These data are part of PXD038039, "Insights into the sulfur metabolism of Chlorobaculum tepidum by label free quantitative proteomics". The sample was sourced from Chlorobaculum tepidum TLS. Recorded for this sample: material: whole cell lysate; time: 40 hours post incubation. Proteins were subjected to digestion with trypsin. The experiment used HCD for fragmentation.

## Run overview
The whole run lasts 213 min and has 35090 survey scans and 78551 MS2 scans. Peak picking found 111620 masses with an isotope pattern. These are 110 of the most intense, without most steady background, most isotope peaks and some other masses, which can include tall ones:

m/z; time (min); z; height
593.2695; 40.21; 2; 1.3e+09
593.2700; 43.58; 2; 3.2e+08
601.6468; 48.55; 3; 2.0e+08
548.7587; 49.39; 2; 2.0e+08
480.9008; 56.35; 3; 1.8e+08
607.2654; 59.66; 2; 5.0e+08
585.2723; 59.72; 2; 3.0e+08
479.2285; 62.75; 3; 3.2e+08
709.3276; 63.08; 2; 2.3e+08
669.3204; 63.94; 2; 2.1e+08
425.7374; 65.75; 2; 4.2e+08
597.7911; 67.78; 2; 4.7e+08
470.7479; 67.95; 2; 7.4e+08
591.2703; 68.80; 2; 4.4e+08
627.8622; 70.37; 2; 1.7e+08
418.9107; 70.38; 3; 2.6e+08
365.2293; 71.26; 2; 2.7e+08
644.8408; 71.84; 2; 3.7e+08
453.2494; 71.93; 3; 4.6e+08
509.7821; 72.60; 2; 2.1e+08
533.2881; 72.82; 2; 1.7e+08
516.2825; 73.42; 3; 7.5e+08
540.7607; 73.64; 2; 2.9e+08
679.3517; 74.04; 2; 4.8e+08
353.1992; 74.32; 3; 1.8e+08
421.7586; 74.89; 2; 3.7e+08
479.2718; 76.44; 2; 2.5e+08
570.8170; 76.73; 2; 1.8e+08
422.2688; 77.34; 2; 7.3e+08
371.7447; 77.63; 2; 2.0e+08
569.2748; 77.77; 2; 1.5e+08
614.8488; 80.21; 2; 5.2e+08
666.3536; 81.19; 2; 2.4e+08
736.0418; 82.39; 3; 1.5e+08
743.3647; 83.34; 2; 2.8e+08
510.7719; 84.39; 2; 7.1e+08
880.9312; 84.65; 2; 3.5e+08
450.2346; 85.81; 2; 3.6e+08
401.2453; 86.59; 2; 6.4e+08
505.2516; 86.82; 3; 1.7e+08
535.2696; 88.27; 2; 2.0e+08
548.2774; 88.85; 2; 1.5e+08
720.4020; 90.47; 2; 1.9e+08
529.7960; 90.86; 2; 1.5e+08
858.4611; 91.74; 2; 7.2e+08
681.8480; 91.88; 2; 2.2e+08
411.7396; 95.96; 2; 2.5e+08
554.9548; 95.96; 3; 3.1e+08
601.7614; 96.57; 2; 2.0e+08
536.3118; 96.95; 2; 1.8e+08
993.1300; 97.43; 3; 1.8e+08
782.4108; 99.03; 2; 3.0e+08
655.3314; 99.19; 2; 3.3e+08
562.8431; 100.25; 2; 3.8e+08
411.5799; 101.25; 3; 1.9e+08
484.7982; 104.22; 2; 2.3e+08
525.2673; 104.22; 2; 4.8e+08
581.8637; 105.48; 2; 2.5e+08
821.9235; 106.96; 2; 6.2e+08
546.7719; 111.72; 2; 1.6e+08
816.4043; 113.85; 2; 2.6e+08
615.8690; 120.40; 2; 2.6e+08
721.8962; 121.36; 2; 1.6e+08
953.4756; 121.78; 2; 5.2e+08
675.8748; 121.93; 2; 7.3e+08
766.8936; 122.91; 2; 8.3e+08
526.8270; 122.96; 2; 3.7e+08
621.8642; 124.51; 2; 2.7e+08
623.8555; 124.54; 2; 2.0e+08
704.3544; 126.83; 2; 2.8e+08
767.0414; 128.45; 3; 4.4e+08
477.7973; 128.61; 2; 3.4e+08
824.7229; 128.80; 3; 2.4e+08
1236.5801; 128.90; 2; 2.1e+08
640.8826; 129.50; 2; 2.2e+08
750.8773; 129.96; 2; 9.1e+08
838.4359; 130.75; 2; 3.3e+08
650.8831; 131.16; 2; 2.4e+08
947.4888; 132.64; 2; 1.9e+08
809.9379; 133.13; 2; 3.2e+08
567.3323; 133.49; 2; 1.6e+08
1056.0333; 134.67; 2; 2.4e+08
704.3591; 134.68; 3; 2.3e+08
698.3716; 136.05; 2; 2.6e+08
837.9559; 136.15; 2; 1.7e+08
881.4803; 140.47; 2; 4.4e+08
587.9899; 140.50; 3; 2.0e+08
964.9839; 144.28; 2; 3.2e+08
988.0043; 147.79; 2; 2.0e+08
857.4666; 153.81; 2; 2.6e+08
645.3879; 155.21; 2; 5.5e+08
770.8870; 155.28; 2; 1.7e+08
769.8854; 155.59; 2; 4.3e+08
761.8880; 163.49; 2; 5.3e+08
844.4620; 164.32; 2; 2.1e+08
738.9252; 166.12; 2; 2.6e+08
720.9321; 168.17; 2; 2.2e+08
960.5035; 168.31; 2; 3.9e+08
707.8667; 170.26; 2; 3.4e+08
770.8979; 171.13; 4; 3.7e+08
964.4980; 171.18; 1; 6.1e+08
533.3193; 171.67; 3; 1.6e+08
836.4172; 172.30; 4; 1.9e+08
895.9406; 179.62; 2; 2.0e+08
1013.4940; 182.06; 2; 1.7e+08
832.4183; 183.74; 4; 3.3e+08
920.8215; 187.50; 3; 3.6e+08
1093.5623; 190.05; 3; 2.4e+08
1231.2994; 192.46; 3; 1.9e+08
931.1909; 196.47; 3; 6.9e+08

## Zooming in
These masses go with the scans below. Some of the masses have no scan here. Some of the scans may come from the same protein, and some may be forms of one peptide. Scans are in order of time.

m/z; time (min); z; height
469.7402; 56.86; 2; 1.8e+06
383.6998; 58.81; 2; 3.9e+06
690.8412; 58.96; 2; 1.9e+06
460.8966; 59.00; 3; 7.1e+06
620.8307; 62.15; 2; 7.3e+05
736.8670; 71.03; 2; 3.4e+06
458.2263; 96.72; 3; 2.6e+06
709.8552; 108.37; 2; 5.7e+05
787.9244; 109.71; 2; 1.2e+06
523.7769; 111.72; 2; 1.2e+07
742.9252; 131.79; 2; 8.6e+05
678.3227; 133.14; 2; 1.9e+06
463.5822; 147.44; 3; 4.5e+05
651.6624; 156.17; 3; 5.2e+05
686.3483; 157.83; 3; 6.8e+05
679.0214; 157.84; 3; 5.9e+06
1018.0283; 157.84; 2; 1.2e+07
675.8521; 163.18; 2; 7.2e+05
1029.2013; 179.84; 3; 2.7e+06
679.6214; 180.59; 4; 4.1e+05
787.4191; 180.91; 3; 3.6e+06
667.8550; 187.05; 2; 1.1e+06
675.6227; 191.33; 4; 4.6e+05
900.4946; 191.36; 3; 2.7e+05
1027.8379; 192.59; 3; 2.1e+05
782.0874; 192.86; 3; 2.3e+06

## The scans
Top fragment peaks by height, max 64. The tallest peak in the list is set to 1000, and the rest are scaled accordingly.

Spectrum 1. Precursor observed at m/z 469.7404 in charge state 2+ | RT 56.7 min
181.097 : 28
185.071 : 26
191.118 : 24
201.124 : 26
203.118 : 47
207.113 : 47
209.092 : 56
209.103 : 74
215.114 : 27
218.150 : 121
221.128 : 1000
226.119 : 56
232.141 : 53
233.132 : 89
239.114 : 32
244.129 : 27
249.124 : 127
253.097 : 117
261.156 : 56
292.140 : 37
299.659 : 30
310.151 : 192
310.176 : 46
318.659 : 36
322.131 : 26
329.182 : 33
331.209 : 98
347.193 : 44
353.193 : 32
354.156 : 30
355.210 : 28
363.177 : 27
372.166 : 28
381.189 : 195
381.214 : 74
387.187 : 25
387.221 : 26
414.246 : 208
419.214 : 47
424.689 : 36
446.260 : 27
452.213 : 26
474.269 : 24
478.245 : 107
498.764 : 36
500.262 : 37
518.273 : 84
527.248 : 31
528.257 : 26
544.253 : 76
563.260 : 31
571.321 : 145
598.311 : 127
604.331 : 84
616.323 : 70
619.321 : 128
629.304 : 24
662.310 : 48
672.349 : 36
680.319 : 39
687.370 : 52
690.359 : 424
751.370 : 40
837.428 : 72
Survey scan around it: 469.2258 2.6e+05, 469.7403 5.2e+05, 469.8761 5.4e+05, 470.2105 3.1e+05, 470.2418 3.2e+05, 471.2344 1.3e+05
Peptide: TFATHAYK [0.99]
From: Acetolactate synthase (ilvB, Q8KER5)
Fragment assignments: a2 at 221.128; y6 at 690.359; internal-ATHA at 381.189; internal-ATH at 310.151; y5 at 619.321; b2 at 249.124; y4 at 518.273; y3 at 381.214; internal-HA at 209.103; y7 at 837.428; y7 2+ at 419.214; y2 at 310.176; internal-ATH-H2O at 292.140; y4-H2O at 500.262; y6-H2O at 672.349; internal-TH at 239.114; internal-HAY at 372.166; b6 at 629.304

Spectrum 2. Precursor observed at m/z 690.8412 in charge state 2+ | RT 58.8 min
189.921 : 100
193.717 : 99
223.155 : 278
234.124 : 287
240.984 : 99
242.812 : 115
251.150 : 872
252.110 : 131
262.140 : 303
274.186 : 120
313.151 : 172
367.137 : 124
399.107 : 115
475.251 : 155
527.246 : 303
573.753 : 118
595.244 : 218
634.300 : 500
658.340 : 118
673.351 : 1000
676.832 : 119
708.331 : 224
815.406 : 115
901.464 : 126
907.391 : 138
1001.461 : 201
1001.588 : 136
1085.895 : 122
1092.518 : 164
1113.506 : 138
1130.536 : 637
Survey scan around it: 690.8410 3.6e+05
Peptide: IHNDIDPTNVDK [0.99]
From: Acetolactate synthase (ilvB, Q8KER5)
Fragment assignments: y6 at 673.351; b2 at 251.150; y10 at 1130.536; y11 2+ at 634.300; internal-PTNVD at 527.246; y2 at 262.140; a2 at 223.155; b6 at 708.331; internal-PTN at 313.151; y4 at 475.251; y10-NH3 at 1113.506; internal-HN at 252.110; y8 at 901.464; internal-HND at 367.137

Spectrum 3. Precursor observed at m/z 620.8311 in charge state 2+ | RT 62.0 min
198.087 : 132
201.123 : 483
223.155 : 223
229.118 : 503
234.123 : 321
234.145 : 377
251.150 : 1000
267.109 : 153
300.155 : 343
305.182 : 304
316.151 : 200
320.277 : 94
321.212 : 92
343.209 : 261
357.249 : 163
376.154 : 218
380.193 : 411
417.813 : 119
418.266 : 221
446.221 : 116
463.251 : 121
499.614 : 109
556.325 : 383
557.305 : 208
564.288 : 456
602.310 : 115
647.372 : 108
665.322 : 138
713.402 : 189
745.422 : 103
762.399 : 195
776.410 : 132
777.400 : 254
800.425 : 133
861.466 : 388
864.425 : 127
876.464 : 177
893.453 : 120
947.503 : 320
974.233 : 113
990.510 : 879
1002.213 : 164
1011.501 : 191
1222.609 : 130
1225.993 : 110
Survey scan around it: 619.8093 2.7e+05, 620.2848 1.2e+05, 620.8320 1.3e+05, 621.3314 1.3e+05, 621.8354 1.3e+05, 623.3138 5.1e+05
Peptide: LHEVDALNTTK [0.99]
From: Uncharacterized protein (CT0397, Q8KFD0)
Fragment assignments: b2 at 251.150; y9 at 990.510; y10 2+ at 564.288; b3 at 380.193; y8 at 861.466; internal-DAL at 300.155; a2 at 223.155; y7 at 762.399; b6 at 665.322; y4 at 463.251; y4-NH3 at 446.221; y6 at 647.372

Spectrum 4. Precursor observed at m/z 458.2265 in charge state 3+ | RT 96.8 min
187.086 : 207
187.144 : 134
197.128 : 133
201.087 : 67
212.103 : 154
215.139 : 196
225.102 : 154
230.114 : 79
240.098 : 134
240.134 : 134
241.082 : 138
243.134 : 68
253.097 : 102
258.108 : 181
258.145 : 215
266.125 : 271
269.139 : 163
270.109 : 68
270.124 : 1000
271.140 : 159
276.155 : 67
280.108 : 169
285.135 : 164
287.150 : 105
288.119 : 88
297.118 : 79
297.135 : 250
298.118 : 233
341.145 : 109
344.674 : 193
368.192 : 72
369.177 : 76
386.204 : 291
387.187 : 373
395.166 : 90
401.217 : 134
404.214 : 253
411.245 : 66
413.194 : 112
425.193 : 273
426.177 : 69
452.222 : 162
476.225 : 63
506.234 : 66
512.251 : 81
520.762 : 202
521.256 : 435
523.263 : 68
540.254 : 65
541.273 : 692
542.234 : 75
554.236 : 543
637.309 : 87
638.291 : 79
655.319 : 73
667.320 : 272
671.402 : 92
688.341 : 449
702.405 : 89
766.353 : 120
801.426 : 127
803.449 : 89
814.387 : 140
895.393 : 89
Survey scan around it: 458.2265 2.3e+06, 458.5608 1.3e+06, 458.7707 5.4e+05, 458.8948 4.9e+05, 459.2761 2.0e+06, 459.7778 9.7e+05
Peptide: QWQELFHQEK [0.99]
From: Acetolactate synthase (ilvB, Q8KER5)
Fragment assignments: y4 at 541.273; b4-H2O at 554.236; y5 at 688.341; y8-NH3 2+ at 521.256; y3-NH3 at 387.187; y3-H2O at 386.204; b3-H2O at 425.193; b5-H2O at 667.320; internal-HQ at 266.125; y3 at 404.214; b2-H2O at 297.135; b2-NH3 at 298.118; y2-H2O at 258.145; y8-H2O 2+ at 520.762; internal-EL-CO at 215.139; y5 2+ at 344.674; internal-QE at 258.108; internal-FH at 285.135; precursor-H2O 3+ at 452.222; y4 2+ at 271.140; b6-H2O at 814.387; internal-QE-H2O at 240.098; y6 2+ at 401.217; y6 at 801.426; internal-FHQ at 413.194; a2 at 287.150; internal-HQE at 395.166; internal-QE-CO at 230.114; internal-FHQE at 542.234; b3-NH3 at 426.177; y4-H2O at 523.263; internal-EL at 243.134; y2 at 276.155; b8-H2O 2+ at 540.254; b7-H2O 2+ at 476.225

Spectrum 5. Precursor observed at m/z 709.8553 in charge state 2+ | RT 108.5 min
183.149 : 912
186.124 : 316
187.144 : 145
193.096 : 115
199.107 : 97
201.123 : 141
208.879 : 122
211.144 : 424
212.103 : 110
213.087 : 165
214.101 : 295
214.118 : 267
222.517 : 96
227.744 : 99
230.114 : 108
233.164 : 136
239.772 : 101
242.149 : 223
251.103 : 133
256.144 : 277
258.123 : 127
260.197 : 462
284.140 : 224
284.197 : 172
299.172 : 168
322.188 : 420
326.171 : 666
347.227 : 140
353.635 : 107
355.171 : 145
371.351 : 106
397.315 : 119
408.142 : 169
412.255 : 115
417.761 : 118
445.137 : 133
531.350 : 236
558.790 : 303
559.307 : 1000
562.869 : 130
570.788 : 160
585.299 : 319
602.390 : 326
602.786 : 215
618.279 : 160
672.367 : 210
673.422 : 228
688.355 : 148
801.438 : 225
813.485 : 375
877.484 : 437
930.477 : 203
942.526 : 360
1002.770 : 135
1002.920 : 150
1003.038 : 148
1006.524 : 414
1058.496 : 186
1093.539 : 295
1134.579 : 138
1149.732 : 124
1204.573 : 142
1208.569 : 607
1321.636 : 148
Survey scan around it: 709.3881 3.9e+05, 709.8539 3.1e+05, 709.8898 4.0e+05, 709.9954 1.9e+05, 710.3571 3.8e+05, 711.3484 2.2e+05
Peptide: PLDYEIEPDSLK [0.99]
From: Acetolactate synthase (ilvB, Q8KER5)
Fragment assignments: y5 at 559.307; a2 at 183.149; b3 at 326.171; y10 at 1208.569; y2 at 260.197; b2 at 211.144; y9 at 1093.539; y7 at 801.438; y8 at 930.477; internal-DYE at 408.142; b5 at 618.279; y6 at 688.355; y3 at 347.227

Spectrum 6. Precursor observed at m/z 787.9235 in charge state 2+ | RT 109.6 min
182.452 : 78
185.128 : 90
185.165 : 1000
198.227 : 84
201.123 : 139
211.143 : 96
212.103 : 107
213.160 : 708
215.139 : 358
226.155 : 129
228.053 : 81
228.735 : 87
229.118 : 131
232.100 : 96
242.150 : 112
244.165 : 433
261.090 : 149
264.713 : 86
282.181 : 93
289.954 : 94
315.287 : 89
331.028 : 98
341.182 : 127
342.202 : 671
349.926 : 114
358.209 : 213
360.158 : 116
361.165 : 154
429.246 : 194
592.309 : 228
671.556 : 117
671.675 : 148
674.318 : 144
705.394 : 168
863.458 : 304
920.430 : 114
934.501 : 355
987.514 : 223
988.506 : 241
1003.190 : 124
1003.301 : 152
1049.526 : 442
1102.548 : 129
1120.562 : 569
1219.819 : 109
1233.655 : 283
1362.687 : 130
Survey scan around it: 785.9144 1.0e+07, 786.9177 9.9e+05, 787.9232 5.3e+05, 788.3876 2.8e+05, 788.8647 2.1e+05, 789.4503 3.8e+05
Peptide: IVEIADAGTLYANPK [0.99]
From: Peptide ABC transporter, ATP-binding protein (CT1645, Q8KBY7)
Fragment assignments: a2 at 185.165; b2 at 213.160; b3 at 342.202; y11 at 1120.562; y10 at 1049.526; y2 at 244.165; internal-TL at 215.139; y9 at 934.501; y8 at 863.458; y12 at 1233.655; y5 at 592.309; y3 at 358.209; y4 at 429.246; y6 at 705.394; internal-VE-CO at 201.123; internal-VE at 229.118; y13 at 1362.687; y11-H2O at 1102.548; y2-H2O at 226.155; y3-NH3 at 341.182; internal-NP at 212.103; internal-IA at 185.128

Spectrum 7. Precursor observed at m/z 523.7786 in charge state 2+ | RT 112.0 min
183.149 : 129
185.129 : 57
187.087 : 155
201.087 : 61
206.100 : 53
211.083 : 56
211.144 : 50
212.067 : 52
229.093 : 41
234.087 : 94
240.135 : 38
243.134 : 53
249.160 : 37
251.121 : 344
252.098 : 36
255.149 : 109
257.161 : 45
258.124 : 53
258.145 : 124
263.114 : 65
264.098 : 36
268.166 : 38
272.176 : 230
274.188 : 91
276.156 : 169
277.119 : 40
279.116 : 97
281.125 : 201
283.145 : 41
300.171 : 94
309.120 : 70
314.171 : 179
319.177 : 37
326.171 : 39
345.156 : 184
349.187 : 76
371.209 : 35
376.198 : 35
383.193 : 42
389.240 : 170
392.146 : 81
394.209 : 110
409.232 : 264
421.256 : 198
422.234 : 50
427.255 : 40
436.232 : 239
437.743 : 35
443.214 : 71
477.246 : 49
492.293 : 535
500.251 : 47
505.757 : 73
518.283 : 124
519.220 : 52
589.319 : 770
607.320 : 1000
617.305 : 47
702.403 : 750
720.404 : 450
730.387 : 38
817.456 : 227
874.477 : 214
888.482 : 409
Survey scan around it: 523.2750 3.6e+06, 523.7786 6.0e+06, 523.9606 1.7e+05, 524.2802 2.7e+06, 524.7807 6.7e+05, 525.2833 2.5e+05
Peptide: SAWLAEIEK [0.98]
From: Acetolactate synthase (ilvB, Q8KER5)
Fragment assignments: y5 at 589.319; y6 at 702.403; y7 at 888.482; y7-NH3 2+ at 436.232; b3 at 345.156; internal-LAE at 314.171; y3 at 389.240; y2 at 276.156; y4 at 518.283; y2-H2O at 258.145; internal-AEIE at 443.214; internal-WLAE at 500.251; internal-LAEI at 427.255; internal-AWL at 371.209
Likely co-fragmented peptide: GNGPLDAFVR (2+), giving b3 at 229.093; y2 at 274.188; y3 at 421.256; y4 at 492.293; y5 at 607.320; y6 at 720.404; y7 at 817.456; y8 at 874.477

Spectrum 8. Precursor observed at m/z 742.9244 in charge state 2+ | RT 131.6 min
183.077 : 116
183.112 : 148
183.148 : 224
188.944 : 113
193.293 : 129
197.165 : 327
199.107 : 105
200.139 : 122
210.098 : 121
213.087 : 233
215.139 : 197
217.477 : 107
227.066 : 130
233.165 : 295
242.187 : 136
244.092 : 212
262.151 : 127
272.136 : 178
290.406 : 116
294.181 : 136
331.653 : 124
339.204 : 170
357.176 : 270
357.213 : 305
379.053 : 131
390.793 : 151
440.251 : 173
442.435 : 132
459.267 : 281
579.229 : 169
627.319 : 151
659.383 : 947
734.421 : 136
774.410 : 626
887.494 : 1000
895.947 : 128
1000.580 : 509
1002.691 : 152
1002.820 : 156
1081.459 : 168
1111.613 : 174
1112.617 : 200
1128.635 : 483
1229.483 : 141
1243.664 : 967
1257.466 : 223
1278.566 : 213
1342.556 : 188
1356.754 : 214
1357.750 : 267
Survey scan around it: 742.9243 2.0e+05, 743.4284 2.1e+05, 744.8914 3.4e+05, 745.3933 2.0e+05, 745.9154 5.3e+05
Peptide: KIDQLLDTVGLNR [0.99]
From: Peptide ABC transporter, ATP-binding protein (CT1645, Q8KBY7)
Fragment assignments: y8 at 887.494; y11 at 1243.664; y6 at 659.383; y7 at 774.410; y9 at 1000.580; y10 at 1128.635; b3 at 357.213; y4 at 459.267; internal-IDQ at 357.176; y12 isotope at 1357.750; y12 at 1356.754; internal-DQ at 244.092; y10-NH3 isotope at 1112.617; y2-NH3 at 272.136; y10-NH3 at 1111.613; b3-H2O at 339.204; b2 at 242.187

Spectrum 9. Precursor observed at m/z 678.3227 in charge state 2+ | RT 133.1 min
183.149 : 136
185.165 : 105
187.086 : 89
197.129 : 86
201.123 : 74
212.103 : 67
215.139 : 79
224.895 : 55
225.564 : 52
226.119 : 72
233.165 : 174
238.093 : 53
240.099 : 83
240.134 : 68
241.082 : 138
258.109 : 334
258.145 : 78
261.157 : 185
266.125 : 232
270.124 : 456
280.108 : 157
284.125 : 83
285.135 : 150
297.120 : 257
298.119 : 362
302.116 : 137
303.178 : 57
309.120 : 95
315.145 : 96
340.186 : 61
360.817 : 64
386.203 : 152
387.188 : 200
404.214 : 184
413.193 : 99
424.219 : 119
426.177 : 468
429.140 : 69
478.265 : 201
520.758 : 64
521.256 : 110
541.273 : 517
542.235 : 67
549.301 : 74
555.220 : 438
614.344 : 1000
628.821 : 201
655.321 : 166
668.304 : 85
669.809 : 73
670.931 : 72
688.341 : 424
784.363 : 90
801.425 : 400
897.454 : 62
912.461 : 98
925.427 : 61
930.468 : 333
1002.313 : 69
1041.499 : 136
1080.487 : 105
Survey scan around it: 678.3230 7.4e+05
Compared with scan 4, this peptide measures about 17.03 Da lighter. Shared peaks include scan 4's y3, y4, y5 and y6.
Peptide: (-17.03)-QWQELFHQEK [0.99]
From: Acetolactate synthase (ilvB, Q8KER5)
Fragment assignments: y4 at 541.273; b3 at 426.177; a2 at 270.124; b4 at 555.220; y5 at 688.341; y6 at 801.425; b2 at 298.119; internal-QE at 258.109; y7 at 930.468; internal-HQ at 266.125; y3-NH3 at 387.188; y3 at 404.214; b2-H2O at 280.108; y3-H2O at 386.203; internal-FH at 285.135; y8-NH3 at 1041.499; y8-NH3 2+ at 521.256; b8 at 1080.487; internal-FHQ at 413.193; y7-H2O at 912.461; internal-WQ at 315.145; b5 at 668.304; internal-QE-H2O at 240.099; y2-H2O at 258.145; precursor-NH3 2+ at 669.809; internal-FHQE at 542.235; y8-H2O 2+ at 520.758

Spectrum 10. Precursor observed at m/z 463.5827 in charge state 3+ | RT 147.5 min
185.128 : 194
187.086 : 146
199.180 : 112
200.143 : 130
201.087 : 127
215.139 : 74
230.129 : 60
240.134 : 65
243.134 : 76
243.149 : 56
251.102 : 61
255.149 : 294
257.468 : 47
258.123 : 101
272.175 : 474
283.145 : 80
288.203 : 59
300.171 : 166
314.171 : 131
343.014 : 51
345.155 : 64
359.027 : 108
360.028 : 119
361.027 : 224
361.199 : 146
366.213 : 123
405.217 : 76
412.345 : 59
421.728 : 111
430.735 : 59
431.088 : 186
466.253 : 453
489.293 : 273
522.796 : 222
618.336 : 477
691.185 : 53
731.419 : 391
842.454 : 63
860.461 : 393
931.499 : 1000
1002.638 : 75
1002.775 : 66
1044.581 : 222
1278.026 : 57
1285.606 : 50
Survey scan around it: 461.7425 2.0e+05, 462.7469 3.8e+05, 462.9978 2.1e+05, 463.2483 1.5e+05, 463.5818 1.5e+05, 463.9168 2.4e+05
Relative to scan 7, this peptide measures about 342.18 Da heavier. Shared peaks include scan 7's b3. Moved by the same mass: that scan's y2 to 618.336 (y4 here), y3 to 731.419 (y5 here), y4 to 860.461 (y6 here), y5 to 931.499 (y7 here), y6 to 1044.581 (y8 here).
Peptide: SAWLAEIEKWR [0.99]
From: Acetolactate synthase (ilvB, Q8KER5)
Fragment assignments: y7 at 931.499; y4 at 618.336; internal-WL-CO at 272.175; y7 2+ at 466.253; y6 at 860.461; y5 at 731.419; y3 at 489.293; y8 at 1044.581; y8 2+ at 522.796; internal-LA at 185.128; internal-WL at 300.171; y2 at 361.199; internal-LAE at 314.171; internal-AE at 201.087; y5 2+ at 366.213; y6-H2O 2+ at 421.728; internal-AW at 258.123; internal-EI at 243.134; internal-EI-CO at 215.139; b3 at 345.155; y6-H2O at 842.454; internal-AW-CO at 230.129; y6 2+ at 430.735

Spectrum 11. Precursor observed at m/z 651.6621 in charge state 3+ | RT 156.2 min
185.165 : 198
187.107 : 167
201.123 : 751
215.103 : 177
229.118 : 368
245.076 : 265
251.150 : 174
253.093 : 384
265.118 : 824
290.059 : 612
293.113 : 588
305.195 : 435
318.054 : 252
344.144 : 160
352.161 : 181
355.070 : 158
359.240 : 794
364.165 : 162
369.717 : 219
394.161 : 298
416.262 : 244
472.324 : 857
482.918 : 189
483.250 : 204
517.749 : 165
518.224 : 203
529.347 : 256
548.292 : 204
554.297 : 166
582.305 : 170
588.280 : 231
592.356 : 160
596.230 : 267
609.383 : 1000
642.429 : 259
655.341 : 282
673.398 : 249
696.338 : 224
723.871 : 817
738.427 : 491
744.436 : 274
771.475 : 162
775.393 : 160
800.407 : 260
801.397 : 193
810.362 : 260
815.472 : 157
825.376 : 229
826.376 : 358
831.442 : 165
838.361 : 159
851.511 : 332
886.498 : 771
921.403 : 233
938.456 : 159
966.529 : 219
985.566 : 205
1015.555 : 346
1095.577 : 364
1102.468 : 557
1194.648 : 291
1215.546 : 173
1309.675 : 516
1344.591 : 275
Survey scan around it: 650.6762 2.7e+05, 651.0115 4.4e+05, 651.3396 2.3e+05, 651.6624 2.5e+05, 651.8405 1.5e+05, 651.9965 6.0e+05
Peptide: YETLHDVEDIEHILAR [0.99]
From: Acetolactate synthase (ilvB, Q8KER5)
Fragment assignments: y5 at 609.383; y4 at 472.324; a2 at 265.118; y12 2+ at 723.871; y3 at 359.240; internal-VE-CO at 201.123; b2 at 293.113; b9 at 1102.468; y11 at 1309.675; y6 at 738.427; y5 2+ at 305.195; internal-HD at 253.093; internal-VE at 229.118; y9 at 1095.577; y7 at 851.511; b3 at 394.161; y10 at 1194.648; y11 2+ at 655.341; b11 at 1344.591; internal-ED at 245.076; y8 at 966.529; y6 2+ at 369.717; y9 2+ at 548.292; internal-HDV at 352.161; internal-DV at 215.103; internal-LH at 251.150; b10 at 1215.546; internal-DV-CO at 187.107; y14 3+ at 554.297; y5-NH3 at 592.356; internal-DVE at 344.144

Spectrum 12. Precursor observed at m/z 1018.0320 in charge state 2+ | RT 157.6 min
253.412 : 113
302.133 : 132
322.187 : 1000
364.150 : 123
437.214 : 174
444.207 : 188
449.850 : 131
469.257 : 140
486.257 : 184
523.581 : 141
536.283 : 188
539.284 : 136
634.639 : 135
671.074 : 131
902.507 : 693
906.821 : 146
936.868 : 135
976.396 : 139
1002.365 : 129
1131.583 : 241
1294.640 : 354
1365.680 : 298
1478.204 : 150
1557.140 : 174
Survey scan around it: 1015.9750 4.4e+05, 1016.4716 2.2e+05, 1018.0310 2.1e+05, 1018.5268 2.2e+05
Peptide: AAITEALAYNDGPVLVDFR [0.90]
From: Acetolactate synthase (ilvB, Q8KER5)
Fragment assignments: y2 at 322.187; y8 at 902.507; y11 at 1294.640; y12 at 1365.680; y10 at 1131.583; y4 at 536.283; b5 at 486.257; y3 at 437.214; b6-H2O at 539.284; internal-TEA at 302.133

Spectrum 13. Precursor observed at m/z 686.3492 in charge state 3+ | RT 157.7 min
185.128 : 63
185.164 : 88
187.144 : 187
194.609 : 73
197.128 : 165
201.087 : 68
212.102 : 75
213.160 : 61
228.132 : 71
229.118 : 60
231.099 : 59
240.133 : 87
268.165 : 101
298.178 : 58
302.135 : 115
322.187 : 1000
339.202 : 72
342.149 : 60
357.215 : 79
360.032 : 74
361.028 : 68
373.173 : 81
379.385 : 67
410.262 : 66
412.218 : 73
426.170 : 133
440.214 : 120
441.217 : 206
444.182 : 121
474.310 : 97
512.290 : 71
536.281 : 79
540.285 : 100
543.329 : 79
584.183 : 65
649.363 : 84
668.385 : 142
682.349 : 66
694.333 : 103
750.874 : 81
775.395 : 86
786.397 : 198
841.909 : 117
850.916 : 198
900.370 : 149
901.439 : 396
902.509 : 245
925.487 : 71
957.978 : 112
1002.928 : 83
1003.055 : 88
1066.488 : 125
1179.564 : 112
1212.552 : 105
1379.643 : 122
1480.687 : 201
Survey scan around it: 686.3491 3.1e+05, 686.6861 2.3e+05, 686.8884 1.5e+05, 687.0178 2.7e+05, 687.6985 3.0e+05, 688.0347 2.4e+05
Compared with scan 12, this peptide measures about 21.98 Da heavier. Shared peaks include that scan's y2, y4 and y8.
Peptide: AAITEALAYNDGPVLVDFR with a sodium ion in place of a proton (+21.982 Da); the site is not settled [0.90]
From: Acetolactate synthase (ilvB, Q8KER5)
Fragment assignments: y2 at 322.187; y16 2+ at 901.439; y8 at 902.509; y14 2+ at 786.397; y15 2+ at 850.916; internal-PV at 197.128; y15-H2O 2+ at 841.909; internal-TEA at 302.135; y17 2+ at 957.978; b12 at 1212.552; y12 2+ at 694.333; internal-VL-CO at 185.164; y5 at 649.363; y13 2+ at 750.874; b4 at 357.215; y4 at 536.281; b4-H2O at 339.202; internal-EA at 201.087; internal-AI at 185.128; internal-VL at 213.160; internal-TE at 231.099

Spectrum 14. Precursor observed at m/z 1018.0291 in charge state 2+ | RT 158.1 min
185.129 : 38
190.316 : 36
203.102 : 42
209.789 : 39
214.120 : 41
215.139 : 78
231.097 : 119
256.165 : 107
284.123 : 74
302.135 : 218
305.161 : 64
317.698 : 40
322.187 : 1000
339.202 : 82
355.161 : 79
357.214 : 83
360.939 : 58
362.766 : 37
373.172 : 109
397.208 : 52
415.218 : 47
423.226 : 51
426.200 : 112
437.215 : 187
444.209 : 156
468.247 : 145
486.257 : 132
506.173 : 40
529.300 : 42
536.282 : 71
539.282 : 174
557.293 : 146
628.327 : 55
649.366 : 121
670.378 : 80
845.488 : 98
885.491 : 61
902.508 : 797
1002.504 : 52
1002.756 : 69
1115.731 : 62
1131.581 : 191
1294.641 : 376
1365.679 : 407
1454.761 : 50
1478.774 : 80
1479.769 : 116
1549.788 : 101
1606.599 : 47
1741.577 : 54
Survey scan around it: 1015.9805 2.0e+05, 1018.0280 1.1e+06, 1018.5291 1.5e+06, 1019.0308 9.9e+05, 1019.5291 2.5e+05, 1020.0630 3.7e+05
Same precursor as scan 12. Shared peaks include that scan's b5, y2, y3, y4, y8, y10, y11 and y12.
Peptide: AAITEALAYNDGPVLVDFR [0.99]
From: Acetolactate synthase (ilvB, Q8KER5)
Fragment assignments: y2 at 322.187; y8 at 902.508; y12 at 1365.679; y11 at 1294.641; internal-TEA at 302.135; y10 at 1131.581; y3 at 437.215; b6-H2O at 539.282; b6 at 557.293; b5-H2O at 468.247; b5 at 486.257; y5 at 649.366; internal-TE at 231.097; y13 isotope at 1479.769; b3 at 256.165; y14 at 1549.788; y7 at 845.488; b4 at 357.214; b4-H2O at 339.202; y13 at 1478.774; b7 at 670.378; internal-IT at 215.139; internal-TEA-H2O at 284.123; y4 at 536.282; y2-NH3 at 305.161; y8-NH3 at 885.491; internal-AITE at 415.218; internal-TE-CO at 203.102; a6 at 529.300; internal-AI at 185.129

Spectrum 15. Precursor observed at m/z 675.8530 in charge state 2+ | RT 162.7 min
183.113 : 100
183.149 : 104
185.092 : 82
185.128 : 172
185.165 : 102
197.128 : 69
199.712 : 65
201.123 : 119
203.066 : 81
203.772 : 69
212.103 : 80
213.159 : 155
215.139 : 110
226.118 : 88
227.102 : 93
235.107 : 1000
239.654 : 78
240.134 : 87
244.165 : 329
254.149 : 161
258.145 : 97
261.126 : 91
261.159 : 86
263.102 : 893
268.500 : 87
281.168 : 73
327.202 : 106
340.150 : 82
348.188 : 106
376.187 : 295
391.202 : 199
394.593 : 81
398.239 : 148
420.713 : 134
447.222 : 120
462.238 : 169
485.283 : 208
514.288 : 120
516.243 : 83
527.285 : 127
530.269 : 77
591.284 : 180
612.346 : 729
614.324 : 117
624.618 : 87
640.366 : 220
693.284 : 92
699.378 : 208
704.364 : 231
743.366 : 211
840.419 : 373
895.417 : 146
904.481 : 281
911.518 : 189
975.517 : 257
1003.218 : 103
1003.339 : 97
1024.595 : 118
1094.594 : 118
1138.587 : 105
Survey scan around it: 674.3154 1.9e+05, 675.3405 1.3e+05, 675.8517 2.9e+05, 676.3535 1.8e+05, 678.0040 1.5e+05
Peptide: DFLASLIEAM(+15.99)PK [0.99]
From: Acetolactate synthase (ilvB, Q8KER5)
Fragment assignments: a2 at 235.107; b2 at 263.102; y2 at 244.165; b3 at 376.187; y8 at 904.481; y9 at 975.517; y6 at 704.364; y6-CH4SO at 640.366; y3 at 391.202; y9-CH4SO at 911.518; y5 at 591.284; y4 at 462.238; y4-CH4SO at 398.239; y5-CH4SO at 527.285; b4 at 447.222; y3-CH4SO at 327.202; a3 at 348.188; b5-H2O at 516.243

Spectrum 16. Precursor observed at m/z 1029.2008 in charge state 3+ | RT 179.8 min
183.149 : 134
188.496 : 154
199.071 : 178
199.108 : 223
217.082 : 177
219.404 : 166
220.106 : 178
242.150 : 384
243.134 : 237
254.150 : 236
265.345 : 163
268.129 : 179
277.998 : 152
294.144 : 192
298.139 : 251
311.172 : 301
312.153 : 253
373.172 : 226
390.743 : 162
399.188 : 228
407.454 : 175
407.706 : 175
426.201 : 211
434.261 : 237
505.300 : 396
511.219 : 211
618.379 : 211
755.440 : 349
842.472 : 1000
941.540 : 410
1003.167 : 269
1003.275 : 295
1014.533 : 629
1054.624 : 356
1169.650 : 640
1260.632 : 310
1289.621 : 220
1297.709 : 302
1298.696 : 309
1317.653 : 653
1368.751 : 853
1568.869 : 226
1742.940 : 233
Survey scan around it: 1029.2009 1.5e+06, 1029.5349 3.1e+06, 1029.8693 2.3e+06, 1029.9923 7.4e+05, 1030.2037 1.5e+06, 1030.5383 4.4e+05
Peptide: AGIESLDTVTAPTSSSSLAQDIVSHLASSIK [0.90]
From: Uncharacterized protein (CT0397, Q8KFD0)
Fragment assignments: y8 at 842.472; y13 at 1368.751; b27-H2O 2+ at 1317.653; y11 at 1169.650; y20 2+ at 1014.533; y9 at 941.540; y5 at 505.300; b3 at 242.150; y10 at 1054.624; y7 at 755.440; y12 at 1297.709; y4 at 434.261; internal-IE at 243.134; y17 at 1742.940; internal-PTSS at 373.172; y15 at 1568.869; internal-PT at 199.108; y6 at 618.379; internal-ES-H2O at 199.071; internal-ES at 217.082

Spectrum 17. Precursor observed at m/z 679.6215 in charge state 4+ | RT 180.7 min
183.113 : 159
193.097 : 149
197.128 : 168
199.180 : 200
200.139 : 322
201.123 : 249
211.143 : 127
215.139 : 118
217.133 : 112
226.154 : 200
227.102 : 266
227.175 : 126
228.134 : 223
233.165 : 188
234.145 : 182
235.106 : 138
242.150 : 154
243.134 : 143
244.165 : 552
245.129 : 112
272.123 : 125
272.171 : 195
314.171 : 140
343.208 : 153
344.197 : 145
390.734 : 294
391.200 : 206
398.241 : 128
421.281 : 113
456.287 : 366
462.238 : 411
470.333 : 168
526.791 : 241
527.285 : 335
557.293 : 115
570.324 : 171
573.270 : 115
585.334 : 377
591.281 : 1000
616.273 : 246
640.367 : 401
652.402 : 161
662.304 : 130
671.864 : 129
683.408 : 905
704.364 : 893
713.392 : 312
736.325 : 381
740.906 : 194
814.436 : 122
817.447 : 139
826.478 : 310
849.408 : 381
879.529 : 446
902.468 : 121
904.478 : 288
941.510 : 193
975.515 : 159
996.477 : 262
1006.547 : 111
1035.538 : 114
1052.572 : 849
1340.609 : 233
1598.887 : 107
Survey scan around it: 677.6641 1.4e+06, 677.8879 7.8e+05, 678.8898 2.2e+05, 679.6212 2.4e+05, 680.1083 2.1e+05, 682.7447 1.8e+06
Compared with scan 15, this peptide measures about 1364.77 Da heavier. The peaks in common include scan 15's y2, y3, y4, y5, y6, y8 and y9.
Peptide: NIKVDLPVVGDSKDFLASLIEAM(+15.99)PK [0.99]
From: Acetolactate synthase (ilvB, Q8KER5)
Fragment assignments: y5 at 591.281; b6 at 683.408; y6 at 704.364; y2 at 244.165; b8 at 879.529; y4 at 462.238; y6-CH4SO at 640.367; y5-CH4SO at 527.285; a2 at 200.139; b7 2+ at 390.734; y8 at 904.478; internal-SL at 201.123; b2 at 228.134; y3 at 391.200; internal-LI-CO at 199.180; y2-H2O at 226.154; b14 2+ at 740.906; b5 at 570.324; internal-PV at 197.128; y9 at 975.515; internal-SL-H2O at 183.113; internal-IE at 243.134; internal-IEA at 314.171; y7 at 817.447; y4-CH4SO at 398.241; internal-LP at 211.143; internal-LI at 227.175; internal-VGD at 272.123; b15 2+ at 814.436; internal-IE-CO at 215.139; y5-H2O at 573.270; b19 2+ at 1006.547

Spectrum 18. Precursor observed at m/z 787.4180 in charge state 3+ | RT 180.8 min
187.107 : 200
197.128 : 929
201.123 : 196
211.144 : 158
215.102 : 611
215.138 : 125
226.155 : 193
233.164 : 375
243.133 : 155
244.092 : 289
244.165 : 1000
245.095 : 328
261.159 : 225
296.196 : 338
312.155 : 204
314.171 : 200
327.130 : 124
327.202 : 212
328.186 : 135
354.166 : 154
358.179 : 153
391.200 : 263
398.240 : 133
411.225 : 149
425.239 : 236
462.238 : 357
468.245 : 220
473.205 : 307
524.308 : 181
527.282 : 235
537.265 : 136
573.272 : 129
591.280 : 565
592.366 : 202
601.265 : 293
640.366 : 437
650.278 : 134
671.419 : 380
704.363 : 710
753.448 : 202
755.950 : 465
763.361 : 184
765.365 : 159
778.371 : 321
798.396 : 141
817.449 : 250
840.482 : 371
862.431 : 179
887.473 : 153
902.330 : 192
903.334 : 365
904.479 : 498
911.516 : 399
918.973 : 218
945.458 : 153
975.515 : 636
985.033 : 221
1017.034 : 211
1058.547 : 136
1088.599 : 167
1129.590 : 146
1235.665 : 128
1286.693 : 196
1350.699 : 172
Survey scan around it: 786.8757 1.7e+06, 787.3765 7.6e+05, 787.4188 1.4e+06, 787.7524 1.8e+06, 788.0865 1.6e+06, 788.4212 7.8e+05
Against scan 17, the neutral mass is about 355.22 Da lighter. Shared peaks include scan 17's y2, y3, y4, y5, y6, y7, y8 and y9. Shifted by that mass: scan 17's b5 to 215.102 (b2 here), b6 to 328.186 (b3 here), b8 to 524.308 (b5 here).
Peptide: VDLPVVGDSKDFLASLIEAM(+15.99)PK [0.99]
From: Acetolactate synthase (ilvB, Q8KER5)
Fragment assignments: y2 at 244.165; y6 at 704.363; y9 at 975.515; b2 at 215.102; y5 at 591.280; y8 at 904.479; y6-CH4SO at 640.366; y9-CH4SO at 911.516; y8-CH4SO at 840.482; y4 at 462.238; internal-PVV at 296.196; y3 at 391.200; y7 at 817.449; b4 at 425.239; y5-CH4SO at 527.282; y19-CH4SO 2+ at 985.033; internal-PVVGD at 468.245; y17 2+ at 918.973; y3-CH4SO at 327.202; y19 2+ at 1017.034; y7-CH4SO at 753.448; internal-IEA at 314.171; a2 at 187.107; y12-CH4SO at 1286.693; y2-H2O at 226.155; b5 at 524.308; y12 at 1350.699; y10 at 1088.599; b3 at 328.186; y4-CH4SO at 398.240; y5-H2O at 573.272; y11 at 1235.665

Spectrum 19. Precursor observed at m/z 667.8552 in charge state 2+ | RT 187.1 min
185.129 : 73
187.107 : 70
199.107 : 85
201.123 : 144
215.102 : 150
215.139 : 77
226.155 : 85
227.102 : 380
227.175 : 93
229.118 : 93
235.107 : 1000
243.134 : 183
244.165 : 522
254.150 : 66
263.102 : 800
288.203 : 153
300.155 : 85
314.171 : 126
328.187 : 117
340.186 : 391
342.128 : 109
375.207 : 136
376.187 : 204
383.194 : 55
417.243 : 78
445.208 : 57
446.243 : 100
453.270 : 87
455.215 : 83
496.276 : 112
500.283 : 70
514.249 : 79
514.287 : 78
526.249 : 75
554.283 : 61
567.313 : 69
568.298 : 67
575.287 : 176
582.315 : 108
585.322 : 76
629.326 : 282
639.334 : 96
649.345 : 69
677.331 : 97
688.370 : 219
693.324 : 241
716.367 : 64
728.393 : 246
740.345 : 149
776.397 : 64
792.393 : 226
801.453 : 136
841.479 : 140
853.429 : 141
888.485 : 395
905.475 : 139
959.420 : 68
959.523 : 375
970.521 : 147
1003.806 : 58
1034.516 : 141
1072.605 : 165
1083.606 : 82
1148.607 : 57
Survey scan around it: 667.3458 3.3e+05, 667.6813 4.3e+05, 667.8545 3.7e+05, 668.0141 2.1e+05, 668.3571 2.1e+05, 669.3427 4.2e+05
Against scan 15, the neutral mass is about 16.00 Da lighter. The peaks in common include scan 15's b2, b3 and y2. Shifted by that mass: that scan's y3 to 375.207, y4 to 446.243, y5 to 575.287, y6 to 688.370, y8 to 888.485.
Peptide: DFLASLIEAMPK [0.99]
From: Acetolactate synthase (ilvB, Q8KER5)
Fragment assignments: a2 at 235.107; b2 at 263.102; y2 at 244.165; y8 at 888.485; y9 at 959.523; b6-H2O at 629.326; y6 at 688.370; b3 at 376.187; internal-IE at 243.134; y5 at 575.287; y10 at 1072.605; internal-SL at 201.123; y3 at 375.207; y7 at 801.453; internal-IEA at 314.171; y4 at 446.243; internal-LI at 227.175; y2-H2O at 226.155; internal-IE-CO at 215.139; internal-LA at 185.129; internal-IEAM at 445.208

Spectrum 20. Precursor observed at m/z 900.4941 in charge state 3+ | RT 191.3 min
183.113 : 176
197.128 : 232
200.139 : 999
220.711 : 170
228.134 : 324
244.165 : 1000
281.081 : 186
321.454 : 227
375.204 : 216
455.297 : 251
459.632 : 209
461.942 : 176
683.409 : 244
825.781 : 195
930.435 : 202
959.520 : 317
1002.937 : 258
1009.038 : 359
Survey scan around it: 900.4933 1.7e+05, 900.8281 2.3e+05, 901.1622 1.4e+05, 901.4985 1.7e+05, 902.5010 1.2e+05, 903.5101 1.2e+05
Against scan 17, the neutral mass is about 16.00 Da lighter. Shared peaks include that scan's b2, b6 and y2. Shifted by that mass: scan 17's y3 to 375.204, y9 to 959.520.
Peptide: NIKVDLPVVGDSKDFLASLIEAMPK [0.90]
From: Acetolactate synthase (ilvB, Q8KER5)
Fragment assignments: y2 at 244.165; a2 at 200.139; y19 2+ at 1009.038; b2 at 228.134; y9 at 959.520; b4 at 455.297; b6 at 683.409; internal-PV at 197.128; y3 at 375.204

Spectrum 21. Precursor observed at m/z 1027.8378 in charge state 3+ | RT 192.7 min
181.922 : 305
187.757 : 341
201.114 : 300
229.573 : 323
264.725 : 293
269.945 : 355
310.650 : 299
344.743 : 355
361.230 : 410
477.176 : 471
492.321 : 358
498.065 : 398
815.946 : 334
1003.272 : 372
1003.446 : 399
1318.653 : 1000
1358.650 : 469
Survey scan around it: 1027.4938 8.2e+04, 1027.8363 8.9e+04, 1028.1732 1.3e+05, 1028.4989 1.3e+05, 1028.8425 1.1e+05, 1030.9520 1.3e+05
Peptide: unassigned

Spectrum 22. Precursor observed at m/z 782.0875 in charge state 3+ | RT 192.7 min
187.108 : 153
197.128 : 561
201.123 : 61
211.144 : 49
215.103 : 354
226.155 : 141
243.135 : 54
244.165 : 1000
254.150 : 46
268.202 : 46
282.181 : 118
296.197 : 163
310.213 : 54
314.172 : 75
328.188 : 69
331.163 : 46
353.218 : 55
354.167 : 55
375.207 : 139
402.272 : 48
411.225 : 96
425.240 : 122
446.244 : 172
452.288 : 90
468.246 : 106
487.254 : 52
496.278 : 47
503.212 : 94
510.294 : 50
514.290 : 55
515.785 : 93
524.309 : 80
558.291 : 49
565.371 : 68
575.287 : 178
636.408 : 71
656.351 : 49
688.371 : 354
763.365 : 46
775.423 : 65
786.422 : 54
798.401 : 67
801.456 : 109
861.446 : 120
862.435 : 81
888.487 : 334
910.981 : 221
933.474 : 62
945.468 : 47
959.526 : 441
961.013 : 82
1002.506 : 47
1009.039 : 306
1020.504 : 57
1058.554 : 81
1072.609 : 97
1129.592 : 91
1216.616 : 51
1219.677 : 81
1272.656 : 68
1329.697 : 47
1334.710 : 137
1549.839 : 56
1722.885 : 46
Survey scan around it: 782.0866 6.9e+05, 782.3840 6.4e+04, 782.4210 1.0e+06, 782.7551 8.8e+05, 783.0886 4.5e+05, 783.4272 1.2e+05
Relative to scan 18, the neutral mass is about 15.99 Da lighter. The peaks in common include scan 18's b2, b3, b4, b5 and y2. Shifted by that mass: scan 18's y3 to 375.207, y4 to 446.244, y5 to 575.287, y6 to 688.371, y7 to 801.456.
Peptide: VDLPVVGDSKDFLASLIEAMPK [0.99]
From: Acetolactate synthase (ilvB, Q8KER5)
Fragment assignments: y2 at 244.165; internal-PV at 197.128; y9 at 959.526; y6 at 688.371; b2 at 215.103; y8 at 888.487; y19 2+ at 1009.039; y17 2+ at 910.981; y5 at 575.287; y4 at 446.244; internal-PVV at 296.197; a2 at 187.108; y2-H2O at 226.155; y3 at 375.207; y12 at 1334.710; b4 at 425.240; y16 2+ at 861.446; y7 at 801.456; internal-PVVGD at 468.246; y10 at 1072.609; y11 at 1219.677; b5 at 524.309; internal-IEA at 314.172; b3 at 328.188; b12 at 1272.656; y14 2+ at 775.423; internal-SL at 201.123; y14 at 1549.839; internal-PVVG at 353.218; internal-LPV at 310.213; internal-IE at 243.135; internal-LP at 211.144; internal-DSK at 331.163

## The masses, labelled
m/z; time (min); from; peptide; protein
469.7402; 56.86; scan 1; TFATHAYK; ilvB
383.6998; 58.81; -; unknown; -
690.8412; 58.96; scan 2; IHNDIDPTNVDK; ilvB
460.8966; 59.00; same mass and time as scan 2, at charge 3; IHNDIDPTNVDK; ilvB
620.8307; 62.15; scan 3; LHEVDALNTTK; Uncharacterized protein (Q8KFD0)
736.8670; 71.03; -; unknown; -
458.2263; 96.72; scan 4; QWQELFHQEK; ilvB
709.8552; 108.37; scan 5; PLDYEIEPDSLK; ilvB
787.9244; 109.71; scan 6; IVEIADAGTLYANPK; Peptide ABC transporter, ATP-binding protein (Q8KBY7)
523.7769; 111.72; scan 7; SAWLAEIEK; ilvB
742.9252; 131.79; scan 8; KIDQLLDTVGLNR; Peptide ABC transporter, ATP-binding protein (Q8KBY7)
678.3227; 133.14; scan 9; (-17.03)-QWQELFHQEK; ilvB
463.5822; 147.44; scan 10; SAWLAEIEKWR; ilvB
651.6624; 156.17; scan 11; YETLHDVEDIEHILAR; ilvB
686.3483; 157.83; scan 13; AAITEALAYNDGPVLVDFR with a sodium ion in place of a proton (+21.982 Da); the site is not settled; ilvB
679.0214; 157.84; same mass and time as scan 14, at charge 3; AAITEALAYNDGPVLVDFR; ilvB
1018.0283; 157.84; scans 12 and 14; AAITEALAYNDGPVLVDFR; ilvB
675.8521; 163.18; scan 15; DFLASLIEAM(+15.99)PK; ilvB
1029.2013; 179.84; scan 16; AGIESLDTVTAPTSSSSLAQDIVSHLASSIK; Uncharacterized protein (Q8KFD0)
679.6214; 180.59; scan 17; NIKVDLPVVGDSKDFLASLIEAM(+15.99)PK; ilvB
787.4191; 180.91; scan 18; VDLPVVGDSKDFLASLIEAM(+15.99)PK; ilvB
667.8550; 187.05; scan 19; DFLASLIEAMPK; ilvB
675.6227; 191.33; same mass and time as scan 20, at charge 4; NIKVDLPVVGDSKDFLASLIEAMPK; ilvB
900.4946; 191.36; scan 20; NIKVDLPVVGDSKDFLASLIEAMPK; ilvB
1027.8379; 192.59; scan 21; unknown; -
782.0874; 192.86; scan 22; VDLPVVGDSKDFLASLIEAMPK; ilvB

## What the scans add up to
- Scans 1, 2, 4, 5, 7, 9, 10, 11, 12, 13, 14, 15, 17, 18, 19, 20 and 22: 11 peptides of Acetolactate synthase (ilvB, Q8KER5). These scans cover residues 38-53, 295-339, 345-355, 359-370, 480-489 and 524-542 of its 573 residues.
- Scans 3 and 16: 2 peptides of Uncharacterized protein (CT0397, Q8KFD0). These scans cover residues 144-154 and 322-352 of its 361 residues.
- Scans 6 and 8: 2 peptides of Peptide ABC transporter, ATP-binding protein (CT1645, Q8KBY7). These scans cover residues 137-149 and 237-251 of its 327 residues.